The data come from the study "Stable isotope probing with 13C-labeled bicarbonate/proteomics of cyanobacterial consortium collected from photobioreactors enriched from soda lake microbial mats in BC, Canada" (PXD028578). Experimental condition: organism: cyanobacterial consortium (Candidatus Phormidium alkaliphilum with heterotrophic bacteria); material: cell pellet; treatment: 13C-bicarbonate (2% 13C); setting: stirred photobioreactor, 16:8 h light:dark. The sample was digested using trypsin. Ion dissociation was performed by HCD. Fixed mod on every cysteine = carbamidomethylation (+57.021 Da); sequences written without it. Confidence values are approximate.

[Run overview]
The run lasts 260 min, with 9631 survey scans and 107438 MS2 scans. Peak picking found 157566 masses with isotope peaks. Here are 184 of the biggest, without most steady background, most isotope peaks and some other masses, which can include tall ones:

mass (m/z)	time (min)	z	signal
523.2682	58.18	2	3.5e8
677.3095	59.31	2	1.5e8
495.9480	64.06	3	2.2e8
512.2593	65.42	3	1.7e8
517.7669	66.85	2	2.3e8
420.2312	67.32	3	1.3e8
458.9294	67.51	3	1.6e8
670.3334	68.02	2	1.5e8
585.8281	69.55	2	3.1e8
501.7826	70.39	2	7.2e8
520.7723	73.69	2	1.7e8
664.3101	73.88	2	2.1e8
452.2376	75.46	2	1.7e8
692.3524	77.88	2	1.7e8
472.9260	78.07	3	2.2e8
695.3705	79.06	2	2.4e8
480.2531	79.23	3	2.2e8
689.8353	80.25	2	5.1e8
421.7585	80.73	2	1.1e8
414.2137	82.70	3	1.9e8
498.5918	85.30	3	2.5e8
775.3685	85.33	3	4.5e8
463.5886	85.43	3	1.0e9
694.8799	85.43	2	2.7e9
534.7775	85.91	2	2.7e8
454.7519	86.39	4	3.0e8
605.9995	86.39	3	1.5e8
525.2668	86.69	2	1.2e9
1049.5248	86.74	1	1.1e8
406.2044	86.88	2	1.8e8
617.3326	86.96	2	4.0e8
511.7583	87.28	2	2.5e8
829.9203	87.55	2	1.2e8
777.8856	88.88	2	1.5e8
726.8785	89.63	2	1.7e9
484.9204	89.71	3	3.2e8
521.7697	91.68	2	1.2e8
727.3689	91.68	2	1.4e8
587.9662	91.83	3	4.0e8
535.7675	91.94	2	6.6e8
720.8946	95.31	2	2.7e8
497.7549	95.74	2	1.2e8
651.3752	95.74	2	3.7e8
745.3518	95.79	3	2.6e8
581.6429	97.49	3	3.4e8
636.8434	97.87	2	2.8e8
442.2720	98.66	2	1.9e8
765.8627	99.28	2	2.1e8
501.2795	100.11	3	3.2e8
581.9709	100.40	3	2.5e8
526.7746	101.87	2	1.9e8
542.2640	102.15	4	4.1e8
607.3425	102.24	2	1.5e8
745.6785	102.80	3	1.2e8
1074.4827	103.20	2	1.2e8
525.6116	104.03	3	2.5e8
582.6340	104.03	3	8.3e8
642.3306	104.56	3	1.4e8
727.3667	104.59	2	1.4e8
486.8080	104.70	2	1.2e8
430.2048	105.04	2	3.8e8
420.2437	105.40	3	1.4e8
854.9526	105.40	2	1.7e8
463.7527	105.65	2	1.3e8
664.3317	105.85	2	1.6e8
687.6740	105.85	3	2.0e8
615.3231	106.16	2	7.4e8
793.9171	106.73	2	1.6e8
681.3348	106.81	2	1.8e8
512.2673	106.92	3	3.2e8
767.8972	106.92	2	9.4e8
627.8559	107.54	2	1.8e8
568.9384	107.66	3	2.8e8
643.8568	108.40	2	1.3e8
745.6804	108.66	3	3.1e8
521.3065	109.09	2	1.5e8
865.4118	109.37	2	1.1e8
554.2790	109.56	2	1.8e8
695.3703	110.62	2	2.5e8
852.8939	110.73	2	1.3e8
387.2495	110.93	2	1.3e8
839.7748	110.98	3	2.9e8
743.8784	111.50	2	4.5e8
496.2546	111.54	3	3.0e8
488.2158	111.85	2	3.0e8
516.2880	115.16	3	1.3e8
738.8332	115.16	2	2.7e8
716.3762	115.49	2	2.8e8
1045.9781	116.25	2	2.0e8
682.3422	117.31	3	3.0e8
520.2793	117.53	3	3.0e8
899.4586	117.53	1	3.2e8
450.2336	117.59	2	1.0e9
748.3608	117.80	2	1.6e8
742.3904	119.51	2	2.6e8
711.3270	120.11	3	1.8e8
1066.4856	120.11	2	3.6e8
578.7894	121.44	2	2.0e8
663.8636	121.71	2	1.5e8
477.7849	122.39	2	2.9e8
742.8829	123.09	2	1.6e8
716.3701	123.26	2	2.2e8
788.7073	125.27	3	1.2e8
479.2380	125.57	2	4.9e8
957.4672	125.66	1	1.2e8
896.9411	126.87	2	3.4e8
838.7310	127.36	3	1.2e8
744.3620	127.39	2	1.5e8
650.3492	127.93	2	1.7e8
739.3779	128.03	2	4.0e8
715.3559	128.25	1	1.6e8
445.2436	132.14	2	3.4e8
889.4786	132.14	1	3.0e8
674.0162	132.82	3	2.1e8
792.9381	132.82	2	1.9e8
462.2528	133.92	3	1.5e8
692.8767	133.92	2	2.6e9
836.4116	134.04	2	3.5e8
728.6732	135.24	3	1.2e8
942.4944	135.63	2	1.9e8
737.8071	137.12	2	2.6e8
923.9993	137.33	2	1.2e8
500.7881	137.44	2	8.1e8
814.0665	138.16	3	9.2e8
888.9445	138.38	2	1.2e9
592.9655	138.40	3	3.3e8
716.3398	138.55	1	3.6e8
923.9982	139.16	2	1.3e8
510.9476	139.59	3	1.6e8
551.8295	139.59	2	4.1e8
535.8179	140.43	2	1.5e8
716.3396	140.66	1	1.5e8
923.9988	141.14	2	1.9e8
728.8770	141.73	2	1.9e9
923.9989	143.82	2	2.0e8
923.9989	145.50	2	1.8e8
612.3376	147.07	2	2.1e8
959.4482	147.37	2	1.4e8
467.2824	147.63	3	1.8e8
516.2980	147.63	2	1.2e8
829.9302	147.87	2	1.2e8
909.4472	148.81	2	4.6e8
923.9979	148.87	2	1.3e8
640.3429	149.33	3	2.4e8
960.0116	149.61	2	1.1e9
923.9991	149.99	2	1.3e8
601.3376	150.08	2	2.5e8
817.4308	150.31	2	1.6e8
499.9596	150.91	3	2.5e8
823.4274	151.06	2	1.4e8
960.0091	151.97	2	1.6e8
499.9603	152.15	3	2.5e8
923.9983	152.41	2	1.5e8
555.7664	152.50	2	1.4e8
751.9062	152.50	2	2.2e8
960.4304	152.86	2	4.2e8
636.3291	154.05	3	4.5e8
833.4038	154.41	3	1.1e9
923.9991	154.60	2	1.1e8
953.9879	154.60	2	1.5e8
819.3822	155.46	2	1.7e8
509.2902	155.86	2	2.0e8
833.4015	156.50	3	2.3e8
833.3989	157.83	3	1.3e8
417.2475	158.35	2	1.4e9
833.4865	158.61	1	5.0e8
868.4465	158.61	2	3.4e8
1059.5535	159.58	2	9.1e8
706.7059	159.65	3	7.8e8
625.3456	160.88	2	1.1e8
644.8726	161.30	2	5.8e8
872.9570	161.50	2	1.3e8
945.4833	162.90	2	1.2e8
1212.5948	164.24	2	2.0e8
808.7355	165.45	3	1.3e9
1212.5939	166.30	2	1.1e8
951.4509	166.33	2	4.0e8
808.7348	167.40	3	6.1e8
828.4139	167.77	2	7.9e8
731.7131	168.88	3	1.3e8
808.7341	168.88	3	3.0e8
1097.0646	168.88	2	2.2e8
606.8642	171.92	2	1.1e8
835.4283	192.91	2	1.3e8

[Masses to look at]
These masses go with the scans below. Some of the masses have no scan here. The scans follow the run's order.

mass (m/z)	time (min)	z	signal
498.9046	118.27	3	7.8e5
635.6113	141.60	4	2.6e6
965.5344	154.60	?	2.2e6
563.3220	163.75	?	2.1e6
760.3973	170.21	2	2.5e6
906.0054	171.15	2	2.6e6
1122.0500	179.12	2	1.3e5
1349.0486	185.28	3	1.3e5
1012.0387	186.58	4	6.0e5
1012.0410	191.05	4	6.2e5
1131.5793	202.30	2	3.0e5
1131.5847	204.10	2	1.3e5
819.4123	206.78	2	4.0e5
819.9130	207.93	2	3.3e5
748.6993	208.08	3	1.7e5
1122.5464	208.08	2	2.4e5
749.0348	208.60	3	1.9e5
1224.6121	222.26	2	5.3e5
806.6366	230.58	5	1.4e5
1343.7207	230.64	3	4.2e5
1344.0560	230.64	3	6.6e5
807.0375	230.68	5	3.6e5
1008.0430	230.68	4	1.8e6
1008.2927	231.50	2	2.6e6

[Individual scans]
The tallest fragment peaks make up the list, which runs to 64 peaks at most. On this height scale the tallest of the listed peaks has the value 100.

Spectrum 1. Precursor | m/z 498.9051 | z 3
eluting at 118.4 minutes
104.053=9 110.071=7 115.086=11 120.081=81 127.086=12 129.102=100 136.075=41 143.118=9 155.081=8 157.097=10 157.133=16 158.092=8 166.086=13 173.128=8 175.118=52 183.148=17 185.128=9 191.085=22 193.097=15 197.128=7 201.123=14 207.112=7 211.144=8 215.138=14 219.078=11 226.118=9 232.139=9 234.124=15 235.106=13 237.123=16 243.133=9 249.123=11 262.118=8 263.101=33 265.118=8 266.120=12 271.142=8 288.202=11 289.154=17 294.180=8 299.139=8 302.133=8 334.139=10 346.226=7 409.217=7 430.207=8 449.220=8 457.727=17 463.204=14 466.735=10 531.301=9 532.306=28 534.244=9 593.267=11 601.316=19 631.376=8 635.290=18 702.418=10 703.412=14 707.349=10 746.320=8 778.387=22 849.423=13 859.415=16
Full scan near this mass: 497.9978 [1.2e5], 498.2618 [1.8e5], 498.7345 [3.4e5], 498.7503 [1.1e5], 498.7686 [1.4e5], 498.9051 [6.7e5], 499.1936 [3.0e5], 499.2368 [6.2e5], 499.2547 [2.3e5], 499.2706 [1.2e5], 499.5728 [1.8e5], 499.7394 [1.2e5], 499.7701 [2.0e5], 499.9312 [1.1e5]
Interpretation: GVNFAELETACQR - very strong
Annotated peaks:
ion	m/z
y1+	175.118
y3+	463.204
y4+	534.244
y5+	635.290
b2+	157.097
b3+	271.142
y1-NH3+	158.092
y6-H2O+	746.320
y7-H2O++	430.207
a2+	129.102
int. ETA	302.133
imm. F	120.081

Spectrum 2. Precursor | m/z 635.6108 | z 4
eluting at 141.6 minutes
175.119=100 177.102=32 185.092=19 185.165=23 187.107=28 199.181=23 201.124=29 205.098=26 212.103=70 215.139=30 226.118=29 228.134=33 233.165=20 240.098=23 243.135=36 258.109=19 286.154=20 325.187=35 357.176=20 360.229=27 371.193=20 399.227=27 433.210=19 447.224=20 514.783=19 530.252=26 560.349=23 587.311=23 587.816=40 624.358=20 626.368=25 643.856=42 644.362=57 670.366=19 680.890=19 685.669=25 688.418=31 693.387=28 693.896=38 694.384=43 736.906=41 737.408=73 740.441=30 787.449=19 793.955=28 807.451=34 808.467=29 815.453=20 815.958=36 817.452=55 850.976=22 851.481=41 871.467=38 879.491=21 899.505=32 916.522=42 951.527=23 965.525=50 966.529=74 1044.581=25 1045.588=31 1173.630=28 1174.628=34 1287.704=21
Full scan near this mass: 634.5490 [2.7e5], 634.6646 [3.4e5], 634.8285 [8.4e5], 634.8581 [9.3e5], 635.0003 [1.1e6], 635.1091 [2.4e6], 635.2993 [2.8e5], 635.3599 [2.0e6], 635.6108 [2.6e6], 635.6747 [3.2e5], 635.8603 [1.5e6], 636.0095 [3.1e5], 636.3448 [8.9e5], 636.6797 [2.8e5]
Interpretation: VNKPTLSPNLSVLEQVEQSGLKR via the M+3 peak - very strong
Annotated peaks:
ion	m/z
y1+	175.119
y5+	560.349
y6+	688.418
y7+	817.452
y8+	916.522
y9+	1044.581
y10+	1173.630
y10++	587.311
y11++	643.856
y12++	693.387
y13++	736.906
b7+	740.441
b9+	951.527
y8-NH3+	899.505
b3-NH3+	325.187
b16-H2O++	851.481
int. EQV	357.176
int. LEQ	371.193
int. PTLS	399.227
y10++ isotope	587.816
y11++ isotope	644.362
y13++ isotope	737.408
y9+ isotope	1045.588
y10+ isotope	1174.628

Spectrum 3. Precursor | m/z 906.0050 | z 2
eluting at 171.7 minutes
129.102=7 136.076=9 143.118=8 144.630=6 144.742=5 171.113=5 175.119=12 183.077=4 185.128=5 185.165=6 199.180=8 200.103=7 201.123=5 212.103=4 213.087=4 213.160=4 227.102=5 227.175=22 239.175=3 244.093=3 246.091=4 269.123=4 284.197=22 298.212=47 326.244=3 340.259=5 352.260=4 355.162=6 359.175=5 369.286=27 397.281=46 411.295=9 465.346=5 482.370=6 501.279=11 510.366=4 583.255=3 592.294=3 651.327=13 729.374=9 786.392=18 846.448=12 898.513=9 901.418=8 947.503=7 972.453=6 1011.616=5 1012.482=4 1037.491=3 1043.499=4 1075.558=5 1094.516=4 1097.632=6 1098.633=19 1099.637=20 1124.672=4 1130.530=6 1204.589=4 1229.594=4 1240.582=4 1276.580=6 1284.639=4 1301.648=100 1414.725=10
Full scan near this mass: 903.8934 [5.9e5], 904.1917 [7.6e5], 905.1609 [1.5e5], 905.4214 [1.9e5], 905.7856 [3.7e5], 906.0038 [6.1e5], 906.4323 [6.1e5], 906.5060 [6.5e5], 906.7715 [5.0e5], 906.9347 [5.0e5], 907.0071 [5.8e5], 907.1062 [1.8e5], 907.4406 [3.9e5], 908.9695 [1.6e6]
Interpretation: LLAVIPEQTPVQEAFR - very strong
Annotated peaks:
ion	m/z
y1+	175.119
y7+	846.448
y8+	947.503
y9+	1075.558
y10+	1204.589
y11+	1301.648
y11++	651.327
y12+	1414.725
b2+	227.175
b3+	298.212
b4+	397.281
b5+	510.366
a2+	199.180
a4+	369.286
a5+	482.370
int. AV-CO	143.118
int. AV	171.113
int. LA	185.128
int. VI-CO	185.165
int. VI	213.160
int. PE	227.102
int. LAV	284.197
int. PEQ	355.162

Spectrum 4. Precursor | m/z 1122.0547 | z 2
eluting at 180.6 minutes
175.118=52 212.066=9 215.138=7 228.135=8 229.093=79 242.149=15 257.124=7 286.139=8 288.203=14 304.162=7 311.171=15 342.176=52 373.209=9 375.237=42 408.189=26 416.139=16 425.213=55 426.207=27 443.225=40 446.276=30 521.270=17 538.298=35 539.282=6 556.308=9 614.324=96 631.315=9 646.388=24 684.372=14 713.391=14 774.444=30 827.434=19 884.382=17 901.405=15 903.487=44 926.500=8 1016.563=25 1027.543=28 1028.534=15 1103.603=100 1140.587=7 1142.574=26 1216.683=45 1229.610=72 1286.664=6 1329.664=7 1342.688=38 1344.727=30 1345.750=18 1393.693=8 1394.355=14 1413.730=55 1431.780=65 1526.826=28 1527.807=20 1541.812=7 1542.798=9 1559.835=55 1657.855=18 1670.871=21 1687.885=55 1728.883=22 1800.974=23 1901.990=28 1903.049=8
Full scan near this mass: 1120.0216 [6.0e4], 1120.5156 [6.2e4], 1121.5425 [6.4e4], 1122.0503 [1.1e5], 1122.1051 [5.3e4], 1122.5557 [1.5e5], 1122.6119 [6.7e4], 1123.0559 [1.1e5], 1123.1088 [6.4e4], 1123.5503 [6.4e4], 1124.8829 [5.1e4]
Interpretation: NGEDVAMLAISDTVNVPAAAER - very strong
Annotated peaks:
ion	m/z
y1+	175.118
y2+	304.162
y6+	614.324
y7+	713.391
y8+	827.434
y9+	926.500
y10+	1027.543
y11+	1142.574
y12+	1229.610
y13+	1342.688
y14+	1413.730
y15+	1526.826
y16+	1657.855
y17+	1728.883
b4+	416.139
b9+	901.405
b9-NH3+	884.382
int. DVA	286.139
int. NVP	311.171

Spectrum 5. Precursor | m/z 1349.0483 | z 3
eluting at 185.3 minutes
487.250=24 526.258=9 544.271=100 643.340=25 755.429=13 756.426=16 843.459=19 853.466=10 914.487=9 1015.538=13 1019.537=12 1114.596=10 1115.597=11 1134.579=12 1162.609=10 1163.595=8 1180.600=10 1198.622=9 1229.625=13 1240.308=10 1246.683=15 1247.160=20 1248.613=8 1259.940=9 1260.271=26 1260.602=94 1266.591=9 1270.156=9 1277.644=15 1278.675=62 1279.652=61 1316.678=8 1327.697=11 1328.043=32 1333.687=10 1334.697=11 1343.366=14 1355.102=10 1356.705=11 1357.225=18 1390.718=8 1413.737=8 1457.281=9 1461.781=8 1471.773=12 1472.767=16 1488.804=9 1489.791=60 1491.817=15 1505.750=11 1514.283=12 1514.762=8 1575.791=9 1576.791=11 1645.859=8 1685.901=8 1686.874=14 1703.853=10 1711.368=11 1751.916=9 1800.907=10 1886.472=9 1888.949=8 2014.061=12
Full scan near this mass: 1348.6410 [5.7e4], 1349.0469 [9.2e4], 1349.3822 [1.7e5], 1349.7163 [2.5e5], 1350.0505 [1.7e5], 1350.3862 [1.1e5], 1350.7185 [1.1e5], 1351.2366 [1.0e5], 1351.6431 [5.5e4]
Interpretation: VLN[+0.9840]GLKETYNSLGVPVGSTVQAIQAM[+15.9949]KDVTASLVGPDAGK - moderate
Annotated peaks:
ion	m/z
y5+	487.250
y6+	544.271
y7+	643.340
y8+	756.426
y9+	843.459
y10+	914.487
y11+	1015.538
y12+	1114.596
y13+	1229.625
y16+	1575.791
y17+	1703.853
y24++	1180.600
y26++	1278.675
y28++	1356.705
y33++	1645.859
b7+	755.429
b9+	1019.537
b12+	1333.687
b13+	1390.718
b14+	1489.791
b16+	1685.901
y6-H2O+	526.258
y26-NH3++	1270.156
b12-NH3+	1316.678
b14-H2O+	1471.773
b14-NH3+	1472.767
b23-H2O++	1162.609
b28-H2O++	1457.281
a14+	1461.781
precursor-NH3+++	1343.366
y12+ isotope	1115.597
b12+ isotope	1334.697
y16+ isotope	1576.791

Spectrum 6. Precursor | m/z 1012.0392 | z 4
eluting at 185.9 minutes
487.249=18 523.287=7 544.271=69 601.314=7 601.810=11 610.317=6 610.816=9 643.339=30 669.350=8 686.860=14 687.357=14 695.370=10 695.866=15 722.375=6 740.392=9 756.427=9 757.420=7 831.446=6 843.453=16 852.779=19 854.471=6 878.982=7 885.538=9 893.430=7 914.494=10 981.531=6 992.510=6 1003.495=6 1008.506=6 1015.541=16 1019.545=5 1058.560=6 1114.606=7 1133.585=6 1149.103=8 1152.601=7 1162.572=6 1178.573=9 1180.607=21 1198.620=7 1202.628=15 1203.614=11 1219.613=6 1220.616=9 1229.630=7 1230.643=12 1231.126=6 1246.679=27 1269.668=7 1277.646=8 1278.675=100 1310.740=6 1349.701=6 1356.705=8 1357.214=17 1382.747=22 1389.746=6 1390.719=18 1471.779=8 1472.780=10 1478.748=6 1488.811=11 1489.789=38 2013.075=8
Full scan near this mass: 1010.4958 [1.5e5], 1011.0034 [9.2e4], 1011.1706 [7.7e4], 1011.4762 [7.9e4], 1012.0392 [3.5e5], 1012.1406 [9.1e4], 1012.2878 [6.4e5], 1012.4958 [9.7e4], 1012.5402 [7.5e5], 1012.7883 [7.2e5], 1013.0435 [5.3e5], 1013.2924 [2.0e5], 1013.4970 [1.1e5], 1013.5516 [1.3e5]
Interpretation: VLN[+0.9840]GLKETYNSLGVPVGSTVQAIQAM[+15.9949]KDVTASLVGPDAGK - moderate
Annotated peaks:
ion	m/z
y5+	487.249
y6+	544.271
y7+	643.339
y8+	756.427
y9+	843.453
y10+	914.494
y11+	1015.541
y12+	1114.606
y13+	1229.630
y20++	1008.506
y24++	1180.607
y26++	1278.675
y26+++	852.779
y28++	1356.705
b9+	1019.545
b10+	1133.585
b11+	1220.616
b11++	610.816
b13+	1390.719
b13++	695.866
b14+	1489.789
y26-H2O++	1269.668
b11-H2O++	601.810
b13-H2O++	686.860
b13-NH3++	687.357
b14-H2O+	1471.779
b14-NH3+	1472.780
b20-NH3+	2013.075
y28++ isotope	1357.214

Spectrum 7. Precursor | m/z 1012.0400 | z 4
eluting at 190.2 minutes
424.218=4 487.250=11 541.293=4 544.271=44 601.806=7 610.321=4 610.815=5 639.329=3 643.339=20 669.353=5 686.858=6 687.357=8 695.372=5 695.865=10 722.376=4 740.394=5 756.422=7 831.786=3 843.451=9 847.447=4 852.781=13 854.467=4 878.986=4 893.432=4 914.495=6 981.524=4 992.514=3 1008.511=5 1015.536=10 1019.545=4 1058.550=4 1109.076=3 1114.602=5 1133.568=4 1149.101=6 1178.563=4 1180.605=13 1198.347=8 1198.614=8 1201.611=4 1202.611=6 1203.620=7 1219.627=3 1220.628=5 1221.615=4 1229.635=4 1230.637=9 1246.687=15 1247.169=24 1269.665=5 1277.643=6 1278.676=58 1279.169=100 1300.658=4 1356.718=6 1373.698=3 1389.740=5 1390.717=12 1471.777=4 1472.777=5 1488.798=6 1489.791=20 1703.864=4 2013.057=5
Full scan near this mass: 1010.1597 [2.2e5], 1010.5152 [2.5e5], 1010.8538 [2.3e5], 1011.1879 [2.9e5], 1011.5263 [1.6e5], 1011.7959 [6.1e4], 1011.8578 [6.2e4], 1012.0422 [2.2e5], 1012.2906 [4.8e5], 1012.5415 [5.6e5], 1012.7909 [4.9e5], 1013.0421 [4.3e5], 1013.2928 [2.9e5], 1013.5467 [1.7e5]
Interpretation: VLN[+0.9840]GLKETYNSLGVPVGSTVQAIQAM[+15.9949]KDVTASLVGPDAGK - moderate; alternatively VLNGLKETYNSLGVPVGSTVQAIQAM[+15.9949]KDVTASLVGPDAGK via the M+1 peak - very weak
The extra dalton could be deamidation or an isotope peak.
Annotated peaks under the best match:
ion	m/z
y5+	487.250
y6+	544.271
y7+	643.339
y8+	756.422
y9+	843.451
y10+	914.495
y11+	1015.536
y12+	1114.602
y13+	1229.635
y17+	1703.864
y20++	1008.511
y24++	1180.605
y26++	1278.676
y26+++	852.781
y28++	1356.718
b9+	1019.545
b10+	1133.568
b11+	1220.628
b11++	610.815
b13+	1390.717
b13++	695.865
b14+	1489.791
y25-NH3++	1221.615
y26-H2O++	1269.665
b11-H2O+	1202.611
b11-H2O++	601.806
b13-NH3+	1373.698
b13-H2O++	686.858
b13-NH3++	687.357
b14-H2O+	1471.777
b14-NH3+	1472.777
b20-NH3+	2013.057
int. PVGSTV	541.293
b11-H2O+ isotope	1203.620
y26++ isotope	1279.169

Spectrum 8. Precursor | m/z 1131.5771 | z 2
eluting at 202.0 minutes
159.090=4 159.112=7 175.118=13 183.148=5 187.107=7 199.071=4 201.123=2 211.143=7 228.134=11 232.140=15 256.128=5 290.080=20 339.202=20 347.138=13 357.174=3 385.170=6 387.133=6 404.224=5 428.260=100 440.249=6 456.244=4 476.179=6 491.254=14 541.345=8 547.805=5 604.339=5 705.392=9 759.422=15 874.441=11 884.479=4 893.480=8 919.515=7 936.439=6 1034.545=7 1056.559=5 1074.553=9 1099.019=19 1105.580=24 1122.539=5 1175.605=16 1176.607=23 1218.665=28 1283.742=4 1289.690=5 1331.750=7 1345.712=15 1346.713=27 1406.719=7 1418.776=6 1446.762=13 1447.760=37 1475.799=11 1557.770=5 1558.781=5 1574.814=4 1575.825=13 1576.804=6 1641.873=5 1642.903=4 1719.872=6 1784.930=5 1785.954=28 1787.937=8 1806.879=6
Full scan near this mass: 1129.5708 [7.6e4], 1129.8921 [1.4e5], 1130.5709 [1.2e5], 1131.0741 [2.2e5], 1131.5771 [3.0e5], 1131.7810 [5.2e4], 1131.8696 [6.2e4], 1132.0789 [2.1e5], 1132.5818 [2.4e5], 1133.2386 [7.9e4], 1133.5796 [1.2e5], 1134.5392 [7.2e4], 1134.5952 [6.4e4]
Interpretation: LNLDTQ[+0.9840]EGSIVADTVTLSATGR - moderate
Annotated peaks:
ion	m/z
y1+	175.118
y2+	232.140
y4+	404.224
y5+	491.254
y6+	604.339
y7+	705.392
y15+	1447.760
y16+	1576.804
y18+	1806.879
b2+	228.134
b4+	456.244
b15+	1557.770
y11-NH3+	1074.553
y16-H2O+	1558.781

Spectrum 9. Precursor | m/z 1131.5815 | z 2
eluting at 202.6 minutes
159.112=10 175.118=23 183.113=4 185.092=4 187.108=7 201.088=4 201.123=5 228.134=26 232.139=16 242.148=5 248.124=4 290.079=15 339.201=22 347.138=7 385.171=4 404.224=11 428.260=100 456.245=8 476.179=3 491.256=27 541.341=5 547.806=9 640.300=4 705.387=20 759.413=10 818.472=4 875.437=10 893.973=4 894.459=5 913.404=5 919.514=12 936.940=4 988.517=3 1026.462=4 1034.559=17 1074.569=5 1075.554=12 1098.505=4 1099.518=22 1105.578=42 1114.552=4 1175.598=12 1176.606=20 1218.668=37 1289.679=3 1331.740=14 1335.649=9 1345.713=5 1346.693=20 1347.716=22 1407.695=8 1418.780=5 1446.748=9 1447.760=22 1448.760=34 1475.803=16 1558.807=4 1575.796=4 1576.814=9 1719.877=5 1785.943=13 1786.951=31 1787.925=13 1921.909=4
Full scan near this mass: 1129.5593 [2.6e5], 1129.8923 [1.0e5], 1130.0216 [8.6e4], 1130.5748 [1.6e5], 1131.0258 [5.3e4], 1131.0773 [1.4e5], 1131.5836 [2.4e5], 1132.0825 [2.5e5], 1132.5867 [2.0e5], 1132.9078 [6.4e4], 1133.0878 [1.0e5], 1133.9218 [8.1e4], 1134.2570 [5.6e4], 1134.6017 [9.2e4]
Interpretation: LNLDTQEGSIVADTVTLSATGR via the M+1 peak - weak; alternatively LNLDTQ[+0.9840]EGSIVADTVTLSATGR - very weak
The extra dalton could be deamidation or an isotope peak.
Annotated peaks under the best match:
ion	m/z
y1+	175.118
y2+	232.139
y4+	404.224
y5+	491.256
y7+	705.387
y15+	1447.760
y16+	1576.814
b2+	228.134
b4+	456.245
y16-H2O+	1558.807
y18-H2O++	894.459
y15+ isotope	1448.760

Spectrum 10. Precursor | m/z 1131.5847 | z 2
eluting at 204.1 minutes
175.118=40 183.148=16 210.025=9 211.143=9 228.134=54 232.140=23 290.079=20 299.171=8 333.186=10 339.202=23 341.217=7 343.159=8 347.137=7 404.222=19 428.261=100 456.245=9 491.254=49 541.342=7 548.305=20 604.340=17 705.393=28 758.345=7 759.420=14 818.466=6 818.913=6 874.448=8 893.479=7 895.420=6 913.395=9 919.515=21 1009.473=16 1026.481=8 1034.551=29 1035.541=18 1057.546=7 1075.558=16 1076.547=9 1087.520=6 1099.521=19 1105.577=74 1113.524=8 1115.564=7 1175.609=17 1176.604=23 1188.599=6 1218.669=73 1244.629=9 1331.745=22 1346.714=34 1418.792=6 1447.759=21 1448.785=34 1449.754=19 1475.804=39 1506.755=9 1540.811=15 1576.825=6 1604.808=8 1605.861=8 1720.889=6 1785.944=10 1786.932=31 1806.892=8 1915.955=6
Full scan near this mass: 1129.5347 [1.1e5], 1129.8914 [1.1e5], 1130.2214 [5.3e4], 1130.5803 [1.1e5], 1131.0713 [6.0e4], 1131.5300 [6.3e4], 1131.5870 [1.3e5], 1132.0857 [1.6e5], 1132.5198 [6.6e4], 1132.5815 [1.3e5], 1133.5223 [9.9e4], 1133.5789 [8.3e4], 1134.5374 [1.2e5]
Interpretation: LNLDTQEGSIVADTVTLSATGR via the M+1 peak - strong
Annotated peaks:
ion	m/z
y1+	175.118
y2+	232.140
y3+	333.186
y4+	404.222
y5+	491.254
y6+	604.340
y7+	705.393
y15+	1447.759
y16+	1576.825
b2+	228.134
b3+	341.217
b4+	456.245
int. NLD	343.159

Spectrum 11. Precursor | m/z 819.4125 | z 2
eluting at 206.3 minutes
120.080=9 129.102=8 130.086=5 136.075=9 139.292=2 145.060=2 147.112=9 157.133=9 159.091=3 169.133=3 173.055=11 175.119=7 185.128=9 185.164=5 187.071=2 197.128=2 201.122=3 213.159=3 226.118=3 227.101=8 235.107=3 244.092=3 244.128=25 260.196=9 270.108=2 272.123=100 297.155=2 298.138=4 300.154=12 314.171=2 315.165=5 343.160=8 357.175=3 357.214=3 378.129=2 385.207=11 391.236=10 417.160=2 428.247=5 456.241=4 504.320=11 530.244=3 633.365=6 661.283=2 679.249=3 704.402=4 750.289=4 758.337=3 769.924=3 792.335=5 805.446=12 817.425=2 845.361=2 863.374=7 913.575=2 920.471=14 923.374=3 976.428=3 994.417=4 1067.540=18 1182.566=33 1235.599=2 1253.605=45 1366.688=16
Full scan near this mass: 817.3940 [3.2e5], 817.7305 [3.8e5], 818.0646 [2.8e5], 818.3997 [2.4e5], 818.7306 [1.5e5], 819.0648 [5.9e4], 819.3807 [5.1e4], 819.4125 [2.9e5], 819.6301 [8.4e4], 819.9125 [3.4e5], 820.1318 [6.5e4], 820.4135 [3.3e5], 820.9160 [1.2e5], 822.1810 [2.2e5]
Interpretation: DGVIADFDTAELMLK - strong
Annotated peaks:
ion	m/z
y1+	147.112
y2+	260.196
y3+	391.236
y4+	504.320
y5+	633.365
y6+	704.402
y7+	805.446
y8+	920.471
y9+	1067.540
y10+	1182.566
y11+	1253.605
y12+	1366.688
b2+	173.055
b3+	272.123
b4+	385.207
b5+	456.241
y1-H2O+	129.102
y1-NH3+	130.086
y11-H2O+	1235.599
a2+	145.060
a3+	244.128
a4+	357.214
a5+	428.247
int. IA-CO	157.133
int. IA	185.128
int. VI-CO	185.164
int. AD	187.071
int. VI	213.159
int. IAD	300.154
int. AEL	314.171
int. DFD	378.129
int. DTAE	417.160
imm. F	120.080

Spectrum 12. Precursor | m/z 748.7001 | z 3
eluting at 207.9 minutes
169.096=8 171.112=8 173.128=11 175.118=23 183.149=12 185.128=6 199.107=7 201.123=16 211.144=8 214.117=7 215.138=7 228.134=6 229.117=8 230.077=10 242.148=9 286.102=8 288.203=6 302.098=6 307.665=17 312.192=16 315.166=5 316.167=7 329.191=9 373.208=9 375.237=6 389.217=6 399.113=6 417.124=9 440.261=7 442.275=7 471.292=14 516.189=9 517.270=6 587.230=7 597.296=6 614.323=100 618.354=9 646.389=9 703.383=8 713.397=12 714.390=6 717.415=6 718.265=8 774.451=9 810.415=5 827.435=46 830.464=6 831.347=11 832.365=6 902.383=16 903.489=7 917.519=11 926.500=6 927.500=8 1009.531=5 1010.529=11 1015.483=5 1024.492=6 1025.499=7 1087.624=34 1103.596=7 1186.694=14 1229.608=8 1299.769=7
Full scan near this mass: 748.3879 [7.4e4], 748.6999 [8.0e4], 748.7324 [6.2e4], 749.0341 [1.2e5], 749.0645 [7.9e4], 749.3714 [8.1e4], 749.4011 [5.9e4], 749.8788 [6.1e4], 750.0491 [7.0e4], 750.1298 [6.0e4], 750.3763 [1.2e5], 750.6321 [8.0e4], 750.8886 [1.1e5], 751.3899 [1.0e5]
Compared with scan 4, this peptide measures about 0.98 Da heavier. The peaks in common include that scan's y1+, y6+, y7+, y8+, y9+ and y12+. Moved by the same mass: scan 4's b4+ to 417.124, b9+ to 902.383.
Interpretation: N[+0.9840]GEDVAMLAISDTVNVPAAAER - very strong
Annotated peaks:
ion	m/z
y1+	175.118
y5+	517.270
y6+	614.323
y6++	307.665
y7+	713.397
y8+	827.435
y9+	926.500
y12+	1229.608
b3+	302.098
b4+	417.124
b5+	516.189
b6+	587.230
b7+	718.265
b8+	831.347
b9+	902.383
b10+	1015.483
y6-NH3+	597.296
y8-NH3+	810.415
y10-H2O+	1009.531
y10-NH3+	1010.529
b4-H2O+	399.113
int. PA	169.096
int. VA	171.112
int. IS-CO	173.128
int. LA	185.128
int. IS	201.123
int. VN	214.117
int. TVN	315.166
int. AML	316.167

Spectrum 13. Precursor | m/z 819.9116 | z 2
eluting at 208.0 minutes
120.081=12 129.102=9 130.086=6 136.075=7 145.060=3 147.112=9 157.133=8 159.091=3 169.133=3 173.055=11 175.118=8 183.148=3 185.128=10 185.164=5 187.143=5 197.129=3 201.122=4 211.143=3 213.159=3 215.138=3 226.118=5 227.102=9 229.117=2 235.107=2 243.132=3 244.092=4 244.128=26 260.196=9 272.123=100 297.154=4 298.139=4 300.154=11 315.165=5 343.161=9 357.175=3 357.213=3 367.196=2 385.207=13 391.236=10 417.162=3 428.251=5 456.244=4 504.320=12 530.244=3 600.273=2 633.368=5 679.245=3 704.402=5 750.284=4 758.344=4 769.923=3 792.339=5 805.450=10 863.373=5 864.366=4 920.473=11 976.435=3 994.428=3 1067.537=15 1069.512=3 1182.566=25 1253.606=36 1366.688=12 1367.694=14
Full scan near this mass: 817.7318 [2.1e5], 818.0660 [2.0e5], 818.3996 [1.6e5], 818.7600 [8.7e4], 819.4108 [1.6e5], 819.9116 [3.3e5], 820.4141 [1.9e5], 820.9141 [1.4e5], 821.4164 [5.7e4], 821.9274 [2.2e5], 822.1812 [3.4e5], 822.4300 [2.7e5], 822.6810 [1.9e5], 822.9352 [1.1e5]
Interpretation: DGVIADFDTAELMLK via the M+1 peak - very strong
Annotated peaks:
ion	m/z
y1+	147.112
y2+	260.196
y3+	391.236
y4+	504.320
y5+	633.368
y6+	704.402
y7+	805.450
y8+	920.473
y9+	1067.537
y10+	1182.566
y11+	1253.606
y12+	1366.688
b2+	173.055
b3+	272.123
b4+	385.207
b5+	456.244
y1-H2O+	129.102
y1-NH3+	130.086
b4-H2O+	367.196
a2+	145.060
a3+	244.128
a4+	357.213
a5+	428.251
int. IA-CO	157.133
int. IA	185.128
int. VI-CO	185.164
int. VI	213.159
int. EL-CO	215.138
int. EL	243.132
int. IAD	300.154
int. DTAE	417.162
imm. F	120.081
y12+ isotope	1367.694

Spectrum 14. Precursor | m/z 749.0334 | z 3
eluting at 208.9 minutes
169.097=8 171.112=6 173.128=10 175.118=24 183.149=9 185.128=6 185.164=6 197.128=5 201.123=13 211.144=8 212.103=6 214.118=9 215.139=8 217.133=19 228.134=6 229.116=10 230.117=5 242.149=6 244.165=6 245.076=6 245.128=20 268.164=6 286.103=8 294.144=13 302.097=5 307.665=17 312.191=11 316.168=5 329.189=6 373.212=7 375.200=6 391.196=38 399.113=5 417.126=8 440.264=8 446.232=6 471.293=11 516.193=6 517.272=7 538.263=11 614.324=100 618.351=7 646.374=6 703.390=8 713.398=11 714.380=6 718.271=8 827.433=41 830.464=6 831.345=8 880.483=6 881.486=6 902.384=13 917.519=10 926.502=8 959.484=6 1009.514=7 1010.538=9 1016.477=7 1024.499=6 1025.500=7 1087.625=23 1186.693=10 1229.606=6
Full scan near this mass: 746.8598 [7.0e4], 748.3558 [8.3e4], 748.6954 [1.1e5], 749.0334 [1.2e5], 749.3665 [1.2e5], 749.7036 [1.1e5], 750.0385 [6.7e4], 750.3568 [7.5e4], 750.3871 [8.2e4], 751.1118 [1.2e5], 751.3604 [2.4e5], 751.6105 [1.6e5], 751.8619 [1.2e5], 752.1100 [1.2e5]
Interpretation: N[+0.9840]GEDVAMLAISDTVNVPAAAER via the M+1 peak - strong
Annotated peaks:
ion	m/z
y1+	175.118
y3+	375.200
y4+	446.232
y5+	517.272
y6+	614.324
y6++	307.665
y7+	713.398
y8+	827.433
y9+	926.502
y12+	1229.606
b3+	302.097
b4+	417.126
b5+	516.193
b7+	718.271
b8+	831.345
b9+	902.384
b4-H2O+	399.113
int. PA	169.097
int. VA	171.112
int. IS-CO	173.128
int. LA	185.128
int. VP	197.128
int. IS	201.123
int. VN	214.118
int. ED	245.076
int. VPA	268.164
int. AML	316.168

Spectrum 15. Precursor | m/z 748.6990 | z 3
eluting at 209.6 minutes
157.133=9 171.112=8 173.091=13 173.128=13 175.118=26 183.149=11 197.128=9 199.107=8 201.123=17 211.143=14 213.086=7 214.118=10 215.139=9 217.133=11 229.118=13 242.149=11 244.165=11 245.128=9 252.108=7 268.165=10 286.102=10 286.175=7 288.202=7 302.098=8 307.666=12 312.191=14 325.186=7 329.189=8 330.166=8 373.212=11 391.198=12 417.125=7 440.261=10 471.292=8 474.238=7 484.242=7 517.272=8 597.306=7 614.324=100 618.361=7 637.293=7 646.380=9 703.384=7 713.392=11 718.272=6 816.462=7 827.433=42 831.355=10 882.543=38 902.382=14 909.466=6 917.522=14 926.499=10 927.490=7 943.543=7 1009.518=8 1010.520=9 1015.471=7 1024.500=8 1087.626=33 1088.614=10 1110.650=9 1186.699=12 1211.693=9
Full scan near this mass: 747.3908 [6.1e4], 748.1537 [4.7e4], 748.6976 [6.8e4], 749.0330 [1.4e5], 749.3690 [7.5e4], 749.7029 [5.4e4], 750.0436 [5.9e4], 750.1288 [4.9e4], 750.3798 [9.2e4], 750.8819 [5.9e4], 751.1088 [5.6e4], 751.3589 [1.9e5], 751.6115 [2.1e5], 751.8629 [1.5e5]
The same precursor as scan 12, but 2 min later. Shared peaks include that scan's b10+, y1+, y5+, y6+, y6++, y7+, y8+ and y9+.
Interpretation: N[+0.9840]GEDVAMLAISDTVNVPAAAER - strong
Annotated peaks:
ion	m/z
y1+	175.118
y5+	517.272
y6+	614.324
y6++	307.666
y7+	713.392
y8+	827.433
y9+	926.499
b3+	302.098
b4+	417.125
b7+	718.272
b8+	831.355
b9+	902.382
b10+	1015.471
y9-NH3+	909.466
y10-NH3+	1010.520
int. AAA	214.118
int. VPA	268.165

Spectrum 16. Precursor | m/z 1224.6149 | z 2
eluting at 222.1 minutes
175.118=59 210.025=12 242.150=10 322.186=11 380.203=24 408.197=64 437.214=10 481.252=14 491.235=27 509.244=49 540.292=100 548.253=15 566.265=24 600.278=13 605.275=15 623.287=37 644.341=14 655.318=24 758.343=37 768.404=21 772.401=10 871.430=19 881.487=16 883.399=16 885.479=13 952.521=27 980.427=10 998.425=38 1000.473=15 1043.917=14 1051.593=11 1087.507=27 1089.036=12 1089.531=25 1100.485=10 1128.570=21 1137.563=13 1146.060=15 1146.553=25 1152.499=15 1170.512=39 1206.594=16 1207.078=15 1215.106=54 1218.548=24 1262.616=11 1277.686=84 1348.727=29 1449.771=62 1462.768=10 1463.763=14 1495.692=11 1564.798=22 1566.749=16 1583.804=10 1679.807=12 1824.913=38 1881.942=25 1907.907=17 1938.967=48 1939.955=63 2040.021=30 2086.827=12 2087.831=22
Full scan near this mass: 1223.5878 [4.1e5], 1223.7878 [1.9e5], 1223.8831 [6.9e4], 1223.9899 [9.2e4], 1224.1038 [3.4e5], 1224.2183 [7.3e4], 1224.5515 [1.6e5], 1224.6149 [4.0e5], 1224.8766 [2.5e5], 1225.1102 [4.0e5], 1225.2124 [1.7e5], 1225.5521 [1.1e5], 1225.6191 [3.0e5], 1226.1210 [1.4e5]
Interpretation: GVGGHTGGPYDTAPEVAILDAFFR via the M+1 peak - strong
Annotated peaks:
ion	m/z
y1+	175.118
y2+	322.186
y4+	540.292
y5+	655.318
y6+	768.404
y7+	881.487
y8+	952.521
y9+	1051.593
y11+	1277.686
y12+	1348.727
y13+	1449.771
y14+	1564.798
y16+	1824.913
y17+	1881.942
y18+	1938.967
y19+	2040.021
y20++	1089.036
y22++	1146.060
b5+	408.197
b6+	509.244
b7+	566.265
b8+	623.287
b10+	883.399
b11+	998.425
b13+	1170.512
b16+	1495.692
b18+	1679.807
b20+	1907.907
b6-H2O+	491.235
b7-H2O+	548.253
b8-H2O+	605.275
b11-H2O+	980.427
b13-H2O+	1152.499
a5+	380.203
a6+	481.252
precursor-H2O++	1215.106
y20++ isotope	1089.531
y22++ isotope	1146.553
y18+ isotope	1939.955

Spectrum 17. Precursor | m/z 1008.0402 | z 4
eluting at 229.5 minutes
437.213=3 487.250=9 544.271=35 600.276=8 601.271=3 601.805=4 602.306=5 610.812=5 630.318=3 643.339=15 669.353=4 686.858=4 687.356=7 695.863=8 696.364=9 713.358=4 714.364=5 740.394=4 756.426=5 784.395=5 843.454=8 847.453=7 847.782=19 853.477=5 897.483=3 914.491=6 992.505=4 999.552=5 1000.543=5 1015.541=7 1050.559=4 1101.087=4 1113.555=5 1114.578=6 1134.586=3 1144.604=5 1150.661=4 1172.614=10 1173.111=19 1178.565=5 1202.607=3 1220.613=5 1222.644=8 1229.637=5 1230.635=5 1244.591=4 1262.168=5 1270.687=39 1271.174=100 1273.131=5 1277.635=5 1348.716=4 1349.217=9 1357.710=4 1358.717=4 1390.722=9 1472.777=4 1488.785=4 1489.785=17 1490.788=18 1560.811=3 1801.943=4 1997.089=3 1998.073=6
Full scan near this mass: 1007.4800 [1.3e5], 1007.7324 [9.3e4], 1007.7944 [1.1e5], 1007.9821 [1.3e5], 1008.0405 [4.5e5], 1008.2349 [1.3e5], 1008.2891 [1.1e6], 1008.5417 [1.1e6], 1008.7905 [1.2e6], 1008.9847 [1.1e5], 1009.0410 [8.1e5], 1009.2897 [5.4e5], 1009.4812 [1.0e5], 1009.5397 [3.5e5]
Interpretation: VLN[+0.9840]GLKETYNSLGVPVGSTVQAIQAMKDVTASLVGPDAGK - moderate; alternatively VLNGLKETYN[+0.9840]SLGVPVGSTVQAIQAMKDVTASLVGPDAGK - very weak
The fragments leave the site open.
Annotated peaks under the best match:
ion	m/z
y5+	487.250
y6+	544.271
y7+	643.339
y8+	756.426
y9+	843.454
y10+	914.491
y11+	1015.541
y13+	1229.637
y15+	1488.785
y24++	1172.614
y26++	1270.687
y26+++	847.453
y28++	1348.716
b11+	1220.613
b11++	610.812
b13+	1390.722
b13++	695.863
b14+	1489.785
b25++	1271.174
b11-H2O+	1202.607
b11-H2O++	601.805
b11-NH3++	602.306
b13-H2O++	686.858
b13-NH3++	687.356
b14-NH3+	1472.777
b25-H2O++	1262.168
b13++ isotope	696.364
y26+++ isotope	847.782
y24++ isotope	1173.111
y13+ isotope	1230.635
y28++ isotope	1349.217
b14+ isotope	1490.788

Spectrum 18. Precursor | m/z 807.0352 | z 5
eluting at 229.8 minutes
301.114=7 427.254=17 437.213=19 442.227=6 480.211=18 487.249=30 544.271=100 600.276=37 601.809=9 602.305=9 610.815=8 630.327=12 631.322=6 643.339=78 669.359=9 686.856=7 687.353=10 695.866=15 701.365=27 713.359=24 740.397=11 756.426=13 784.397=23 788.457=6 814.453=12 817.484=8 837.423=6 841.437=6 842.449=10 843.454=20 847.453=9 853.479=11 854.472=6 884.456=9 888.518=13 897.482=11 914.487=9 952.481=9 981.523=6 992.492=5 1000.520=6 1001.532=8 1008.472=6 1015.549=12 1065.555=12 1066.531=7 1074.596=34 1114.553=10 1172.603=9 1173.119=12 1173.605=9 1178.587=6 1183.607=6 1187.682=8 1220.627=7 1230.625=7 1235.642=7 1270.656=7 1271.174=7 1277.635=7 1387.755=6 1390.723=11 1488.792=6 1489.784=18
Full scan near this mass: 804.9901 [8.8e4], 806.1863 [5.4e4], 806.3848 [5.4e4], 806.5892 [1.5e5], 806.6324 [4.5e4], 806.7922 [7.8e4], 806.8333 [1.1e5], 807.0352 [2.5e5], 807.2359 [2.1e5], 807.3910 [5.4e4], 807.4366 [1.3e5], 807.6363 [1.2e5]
Interpretation: VLN[+0.9840]GLKETYNSLGVPVGSTVQAIQAMKDVTASLVGPDAGK via the M+2 peak - strong; alternatively VLNGLKETYN[+0.9840]SLGVPVGSTVQAIQAMKDVTASLVGPDAGK via the M+2 peak - very weak
Annotated peaks under the best match:
ion	m/z
y5+	487.249
y6+	544.271
y7+	643.339
y8+	756.426
y9+	843.454
y10+	914.487
y11+	1015.549
y15+	1488.792
y20++	1000.520
y24++	1172.603
y26++	1270.656
y26+++	847.453
b11+	1220.627
b11++	610.815
b13+	1390.723
b13++	695.866
b14+	1489.784
b24++	1235.642
b25++	1271.174
y10-NH3+	897.482
b9-H2O+	1001.532
b11-H2O++	601.809
b11-NH3++	602.305
b13-H2O++	686.856
b13-NH3++	687.353
int. PVGST	442.227

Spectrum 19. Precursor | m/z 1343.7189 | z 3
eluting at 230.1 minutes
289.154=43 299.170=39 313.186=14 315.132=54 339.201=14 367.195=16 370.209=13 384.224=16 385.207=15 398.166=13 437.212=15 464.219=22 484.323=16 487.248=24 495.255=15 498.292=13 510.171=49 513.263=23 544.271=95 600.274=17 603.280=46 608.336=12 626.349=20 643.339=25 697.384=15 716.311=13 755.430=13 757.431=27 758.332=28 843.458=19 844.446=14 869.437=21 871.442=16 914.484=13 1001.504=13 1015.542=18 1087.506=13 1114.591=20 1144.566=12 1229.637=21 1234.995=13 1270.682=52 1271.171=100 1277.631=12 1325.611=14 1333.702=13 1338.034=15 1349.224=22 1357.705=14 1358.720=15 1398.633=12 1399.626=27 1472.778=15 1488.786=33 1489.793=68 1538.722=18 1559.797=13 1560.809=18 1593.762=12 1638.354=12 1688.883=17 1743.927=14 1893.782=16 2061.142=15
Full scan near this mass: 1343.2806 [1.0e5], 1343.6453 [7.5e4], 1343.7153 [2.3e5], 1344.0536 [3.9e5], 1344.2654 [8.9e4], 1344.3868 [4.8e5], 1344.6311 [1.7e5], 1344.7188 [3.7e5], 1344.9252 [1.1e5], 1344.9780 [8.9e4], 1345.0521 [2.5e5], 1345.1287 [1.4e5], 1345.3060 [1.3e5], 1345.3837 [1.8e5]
Interpretation: VLN[+0.9840]GLKETYNSLGVPVGSTVQAIQAMKDVTASLVGPDAGK - strong
Annotated peaks:
ion	m/z
y5+	487.248
y6+	544.271
y7+	643.339
y9+	843.458
y10+	914.484
y11+	1015.542
y12+	1114.591
y13+	1229.637
y14+	1357.705
y15+	1488.786
y16+	1559.797
y17++	844.446
y26++	1270.682
b4+	385.207
b5+	498.292
b7+	755.430
b12+	1333.702
b14+	1489.793
b25++	1271.171
y8-NH3++	370.209
b4-H2O+	367.195
b14-NH3+	1472.778
precursor-NH3+++	1338.034
int. VQA	299.170
int. QAI	313.186
int. AIQA	384.224
y14+ isotope	1358.720
y16+ isotope	1560.809

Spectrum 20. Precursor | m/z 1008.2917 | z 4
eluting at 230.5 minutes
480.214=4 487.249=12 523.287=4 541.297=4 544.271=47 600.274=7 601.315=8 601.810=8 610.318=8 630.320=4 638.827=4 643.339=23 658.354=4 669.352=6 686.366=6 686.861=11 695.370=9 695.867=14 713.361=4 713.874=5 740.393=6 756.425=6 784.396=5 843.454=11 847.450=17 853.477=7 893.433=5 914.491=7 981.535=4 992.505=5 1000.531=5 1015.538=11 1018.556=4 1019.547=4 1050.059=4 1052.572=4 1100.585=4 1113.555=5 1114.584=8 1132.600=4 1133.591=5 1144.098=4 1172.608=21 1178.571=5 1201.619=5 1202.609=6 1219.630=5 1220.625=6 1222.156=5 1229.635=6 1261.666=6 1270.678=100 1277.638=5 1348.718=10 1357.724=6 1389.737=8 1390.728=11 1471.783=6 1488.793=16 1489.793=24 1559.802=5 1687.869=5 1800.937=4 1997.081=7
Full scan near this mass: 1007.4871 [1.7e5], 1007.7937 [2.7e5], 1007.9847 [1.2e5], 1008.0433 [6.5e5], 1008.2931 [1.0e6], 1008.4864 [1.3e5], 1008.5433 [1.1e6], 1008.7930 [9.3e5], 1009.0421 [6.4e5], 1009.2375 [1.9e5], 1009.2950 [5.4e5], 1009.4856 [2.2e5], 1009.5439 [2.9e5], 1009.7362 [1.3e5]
Interpretation: VLNGLKETYNSLGVPVGSTVQAIQAMKDVTASLVGPDAGK via the M+2 peak - very strong
Annotated peaks:
ion	m/z
y5+	487.249
y6+	544.271
y7+	643.339
y8+	756.425
y9+	843.454
y10+	914.491
y11+	1015.538
y13+	1229.635
y14+	1357.724
y16+	1559.802
y17+	1687.869
y18+	1800.937
y20++	1000.531
y21++	1050.059
y22++	1100.585
y23++	1144.098
y24++	1172.608
y25++	1222.156
y26+++	847.450
y28++	1348.718
b9+	1018.556
b10+	1132.600
b11+	1219.630
b11++	610.318
b13+	1389.737
b13++	695.370
b14+	1488.793
b22++	1114.584
b25++	1270.678
b11-H2O+	1201.619
b11-NH3+	1202.609
b11-H2O++	601.315
b11-NH3++	601.810
b12-NH3++	658.354
b13-H2O++	686.366
b13-NH3++	686.861
b14-NH3+	1471.783
b25-H2O++	1261.666
int. PVGSTV	541.297
b13++ isotope	695.867
b11+ isotope	1220.625
b14+ isotope	1489.793

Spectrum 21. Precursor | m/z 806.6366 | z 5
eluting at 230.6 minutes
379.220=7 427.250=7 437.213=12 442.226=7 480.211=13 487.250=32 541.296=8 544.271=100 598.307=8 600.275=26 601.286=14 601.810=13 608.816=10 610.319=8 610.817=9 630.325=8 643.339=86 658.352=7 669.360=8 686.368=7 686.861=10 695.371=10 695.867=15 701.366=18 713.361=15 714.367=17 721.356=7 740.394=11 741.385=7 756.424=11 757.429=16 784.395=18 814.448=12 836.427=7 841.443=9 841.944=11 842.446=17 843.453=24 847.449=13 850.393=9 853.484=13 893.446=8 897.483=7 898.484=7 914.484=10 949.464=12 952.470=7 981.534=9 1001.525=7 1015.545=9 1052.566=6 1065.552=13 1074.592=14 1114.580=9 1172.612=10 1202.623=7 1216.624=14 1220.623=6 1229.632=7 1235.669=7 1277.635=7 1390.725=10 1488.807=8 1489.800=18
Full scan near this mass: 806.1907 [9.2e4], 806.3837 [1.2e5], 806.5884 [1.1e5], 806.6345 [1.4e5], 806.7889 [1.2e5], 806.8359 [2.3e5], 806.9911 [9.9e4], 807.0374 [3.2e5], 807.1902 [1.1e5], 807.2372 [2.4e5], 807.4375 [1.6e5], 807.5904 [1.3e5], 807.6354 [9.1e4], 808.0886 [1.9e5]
Same neutral mass as scan 19, in a different charge state and at about the same time. Recurring here: that scan's b14+, y5+, y6+, y7+, y9+, y10+, y11+ and y13+.
Interpretation: VLN[+0.9840]GLKETYNSLGVPVGSTVQAIQAMKDVTASLVGPDAGK - moderate; alternatively VLNGLKETYNSLGVPVGSTVQAIQAMKDVTASLVGPDAGK via the M+1 peak - very weak
The extra dalton could be deamidation or an isotope peak.
Annotated peaks under the best match:
ion	m/z
y5+	487.250
y6+	544.271
y7+	643.339
y8+	756.424
y9+	843.453
y10+	914.484
y11+	1015.545
y13+	1229.632
y24++	1172.612
y26+++	847.449
b11+	1220.623
b11++	610.817
b13+	1390.725
b13++	695.867
b14+	1489.800
b24++	1235.669
y10-NH3+	897.483
b9-H2O+	1001.525
b11-H2O+	1202.623
b11-H2O++	601.810
b12-H2O++	658.352
b13-H2O++	686.861
int. PVGST	442.226
int. PVGSTV	541.296
y10-NH3+ isotope	898.484

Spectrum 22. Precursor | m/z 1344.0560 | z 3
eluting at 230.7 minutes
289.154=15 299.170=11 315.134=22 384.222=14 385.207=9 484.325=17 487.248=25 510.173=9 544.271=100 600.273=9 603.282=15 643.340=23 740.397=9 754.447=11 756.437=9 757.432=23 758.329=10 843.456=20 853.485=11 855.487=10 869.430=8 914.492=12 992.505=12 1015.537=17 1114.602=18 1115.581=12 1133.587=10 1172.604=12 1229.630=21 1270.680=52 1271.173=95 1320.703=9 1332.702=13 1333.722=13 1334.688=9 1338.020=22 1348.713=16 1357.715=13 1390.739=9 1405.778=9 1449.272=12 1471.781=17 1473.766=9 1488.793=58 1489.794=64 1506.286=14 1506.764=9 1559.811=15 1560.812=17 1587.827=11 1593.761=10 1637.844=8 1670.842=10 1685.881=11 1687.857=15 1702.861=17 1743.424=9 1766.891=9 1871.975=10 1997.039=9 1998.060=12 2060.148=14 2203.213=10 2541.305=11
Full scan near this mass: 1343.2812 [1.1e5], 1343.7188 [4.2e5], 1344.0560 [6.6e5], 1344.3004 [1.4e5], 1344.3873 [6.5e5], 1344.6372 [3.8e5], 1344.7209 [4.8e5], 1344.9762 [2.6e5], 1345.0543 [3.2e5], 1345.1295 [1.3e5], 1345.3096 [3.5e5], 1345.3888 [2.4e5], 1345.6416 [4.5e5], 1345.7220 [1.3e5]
Interpretation: VLNGLKETYN[+0.9840]SLGVPVGSTVQAIQAMKDVTASLVGPDAGK via the M+1 peak - moderate; alternatively VLNGLKETYNSLGVPVGSTVQAIQAMKDVTASLVGPDAGK via the M+2 peak - very weak; alternatively VLNGLKETYNSLGVPVGSTVQ[+0.9840]AIQAMKDVTASLVGPDAGK via the M+1 peak - very weak
The extra dalton could be deamidation or an isotope peak.
Annotated peaks under the best match:
ion	m/z
y5+	487.248
y6+	544.271
y7+	643.340
y8+	756.437
y9+	843.456
y10+	914.492
y11+	1015.537
y12+	1114.602
y13+	1229.630
y14+	1357.715
y15+	1488.793
y16+	1559.811
y17+	1687.857
y19+	1871.975
y24++	1172.604
y26++	1270.680
y28++	1348.713
y31++	1506.286
y32++	1587.827
y34++	1702.861
y35++	1766.891
b4+	384.222
b7+	754.447
b8+	855.487
b10+	1133.587
b12+	1333.722
b13+	1390.739
b14+	1489.794
b16+	1685.881
b25++	1271.173
b34++	1743.424
y17-NH3+	1670.842
b10-H2O+	1115.581
b14-H2O+	1471.781
b28-H2O++	1449.272
precursor-NH3+++	1338.020
int. VQA	299.170
y16+ isotope	1560.812

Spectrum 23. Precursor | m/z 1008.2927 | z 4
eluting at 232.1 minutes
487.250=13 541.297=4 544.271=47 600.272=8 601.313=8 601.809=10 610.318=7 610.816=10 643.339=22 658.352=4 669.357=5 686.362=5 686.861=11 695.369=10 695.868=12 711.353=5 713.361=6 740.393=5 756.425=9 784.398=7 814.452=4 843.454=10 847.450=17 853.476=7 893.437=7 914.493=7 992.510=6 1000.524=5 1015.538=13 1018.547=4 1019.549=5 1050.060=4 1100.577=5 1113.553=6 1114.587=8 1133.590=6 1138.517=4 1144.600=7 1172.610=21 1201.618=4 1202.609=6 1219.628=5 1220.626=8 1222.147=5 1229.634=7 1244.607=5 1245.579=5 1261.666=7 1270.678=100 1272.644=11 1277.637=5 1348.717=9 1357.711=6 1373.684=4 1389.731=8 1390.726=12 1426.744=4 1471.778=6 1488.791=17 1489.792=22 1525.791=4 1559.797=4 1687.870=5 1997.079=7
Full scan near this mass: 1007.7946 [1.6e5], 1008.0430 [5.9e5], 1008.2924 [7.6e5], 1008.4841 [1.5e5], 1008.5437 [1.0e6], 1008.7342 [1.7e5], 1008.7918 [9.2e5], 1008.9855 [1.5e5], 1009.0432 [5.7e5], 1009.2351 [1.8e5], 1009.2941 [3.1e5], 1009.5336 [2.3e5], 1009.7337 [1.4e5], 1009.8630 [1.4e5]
Interpretation: VLNGLKETYNSLGVPVGSTVQAIQAMKDVTASLVGPDAGK via the M+2 peak - strong; alternatively VLN[+0.9840]GLKETYNSLGVPVGSTVQAIQAMKDVTASLVGPDAGK via the M+1 peak - very weak
The extra dalton could be deamidation or an isotope peak.
Annotated peaks under the best match:
ion	m/z
y5+	487.250
y6+	544.271
y7+	643.339
y8+	756.425
y9+	843.454
y10+	914.493
y11+	1015.538
y13+	1229.634
y14+	1357.711
y16+	1559.797
y17+	1687.870
y20++	1000.524
y21++	1050.060
y22++	1100.577
y24++	1172.610
y25++	1222.147
y26+++	847.450
y28++	1348.717
b9+	1018.547
b11+	1219.628
b11++	610.318
b13+	1389.731
b13++	695.369
b14+	1488.791
b22++	1114.587
b25++	1270.678
b11-H2O+	1201.618
b11-NH3+	1202.609
b11-H2O++	601.313
b11-NH3++	601.809
b12-NH3++	658.352
b13-H2O++	686.362
b13-NH3++	686.861
b14-NH3+	1471.778
b25-H2O++	1261.666
int. PVGSTV	541.297
b11++ isotope	610.816
b13++ isotope	695.868
b9+ isotope	1019.549
b11+ isotope	1220.626
b13+ isotope	1390.726
b14+ isotope	1489.792

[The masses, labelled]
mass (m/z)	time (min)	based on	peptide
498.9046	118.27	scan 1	GVNFAELETACQR
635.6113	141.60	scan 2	VNKPTLSPNLSVLEQVEQSGLKR via the M+3 peak
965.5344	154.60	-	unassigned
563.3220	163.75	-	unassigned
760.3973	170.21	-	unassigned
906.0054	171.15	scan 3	LLAVIPEQTPVQEAFR
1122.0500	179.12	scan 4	NGEDVAMLAISDTVNVPAAAER
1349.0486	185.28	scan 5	VLN[+0.9840]GLKETYNSLGVPVGSTVQAIQAM[+15.9949]KDVTASLVGPDAGK (uncertain)
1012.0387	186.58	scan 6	VLN[+0.9840]GLKETYNSLGVPVGSTVQAIQAM[+15.9949]KDVTASLVGPDAGK (uncertain)
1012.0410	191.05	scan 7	VLN[+0.9840]GLKETYNSLGVPVGSTVQAIQAM[+15.9949]KDVTASLVGPDAGK (uncertain)
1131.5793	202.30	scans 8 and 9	LNLDTQ[+0.9840]EGSIVADTVTLSATGR (uncertain)
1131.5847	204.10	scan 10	LNLDTQEGSIVADTVTLSATGR via the M+1 peak
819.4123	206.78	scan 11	DGVIADFDTAELMLK
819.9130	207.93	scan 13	DGVIADFDTAELMLK via the M+1 peak
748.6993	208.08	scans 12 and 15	N[+0.9840]GEDVAMLAISDTVNVPAAAER
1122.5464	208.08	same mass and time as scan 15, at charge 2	N[+0.9840]GEDVAMLAISDTVNVPAAAER
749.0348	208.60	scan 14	N[+0.9840]GEDVAMLAISDTVNVPAAAER via the M+1 peak
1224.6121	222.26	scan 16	GVGGHTGGPYDTAPEVAILDAFFR via the M+1 peak
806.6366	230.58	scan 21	VLN[+0.9840]GLKETYNSLGVPVGSTVQAIQAMKDVTASLVGPDAGK (uncertain)
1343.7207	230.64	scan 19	VLN[+0.9840]GLKETYNSLGVPVGSTVQAIQAMKDVTASLVGPDAGK
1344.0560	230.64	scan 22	VLNGLKETYN[+0.9840]SLGVPVGSTVQAIQAMKDVTASLVGPDAGK via the M+1 peak (uncertain)
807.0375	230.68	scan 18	VLN[+0.9840]GLKETYNSLGVPVGSTVQAIQAMKDVTASLVGPDAGK via the M+2 peak
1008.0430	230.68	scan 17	VLN[+0.9840]GLKETYNSLGVPVGSTVQAIQAMKDVTASLVGPDAGK (uncertain)
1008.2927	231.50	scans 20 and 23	VLNGLKETYNSLGVPVGSTVQAIQAMKDVTASLVGPDAGK via the M+2 peak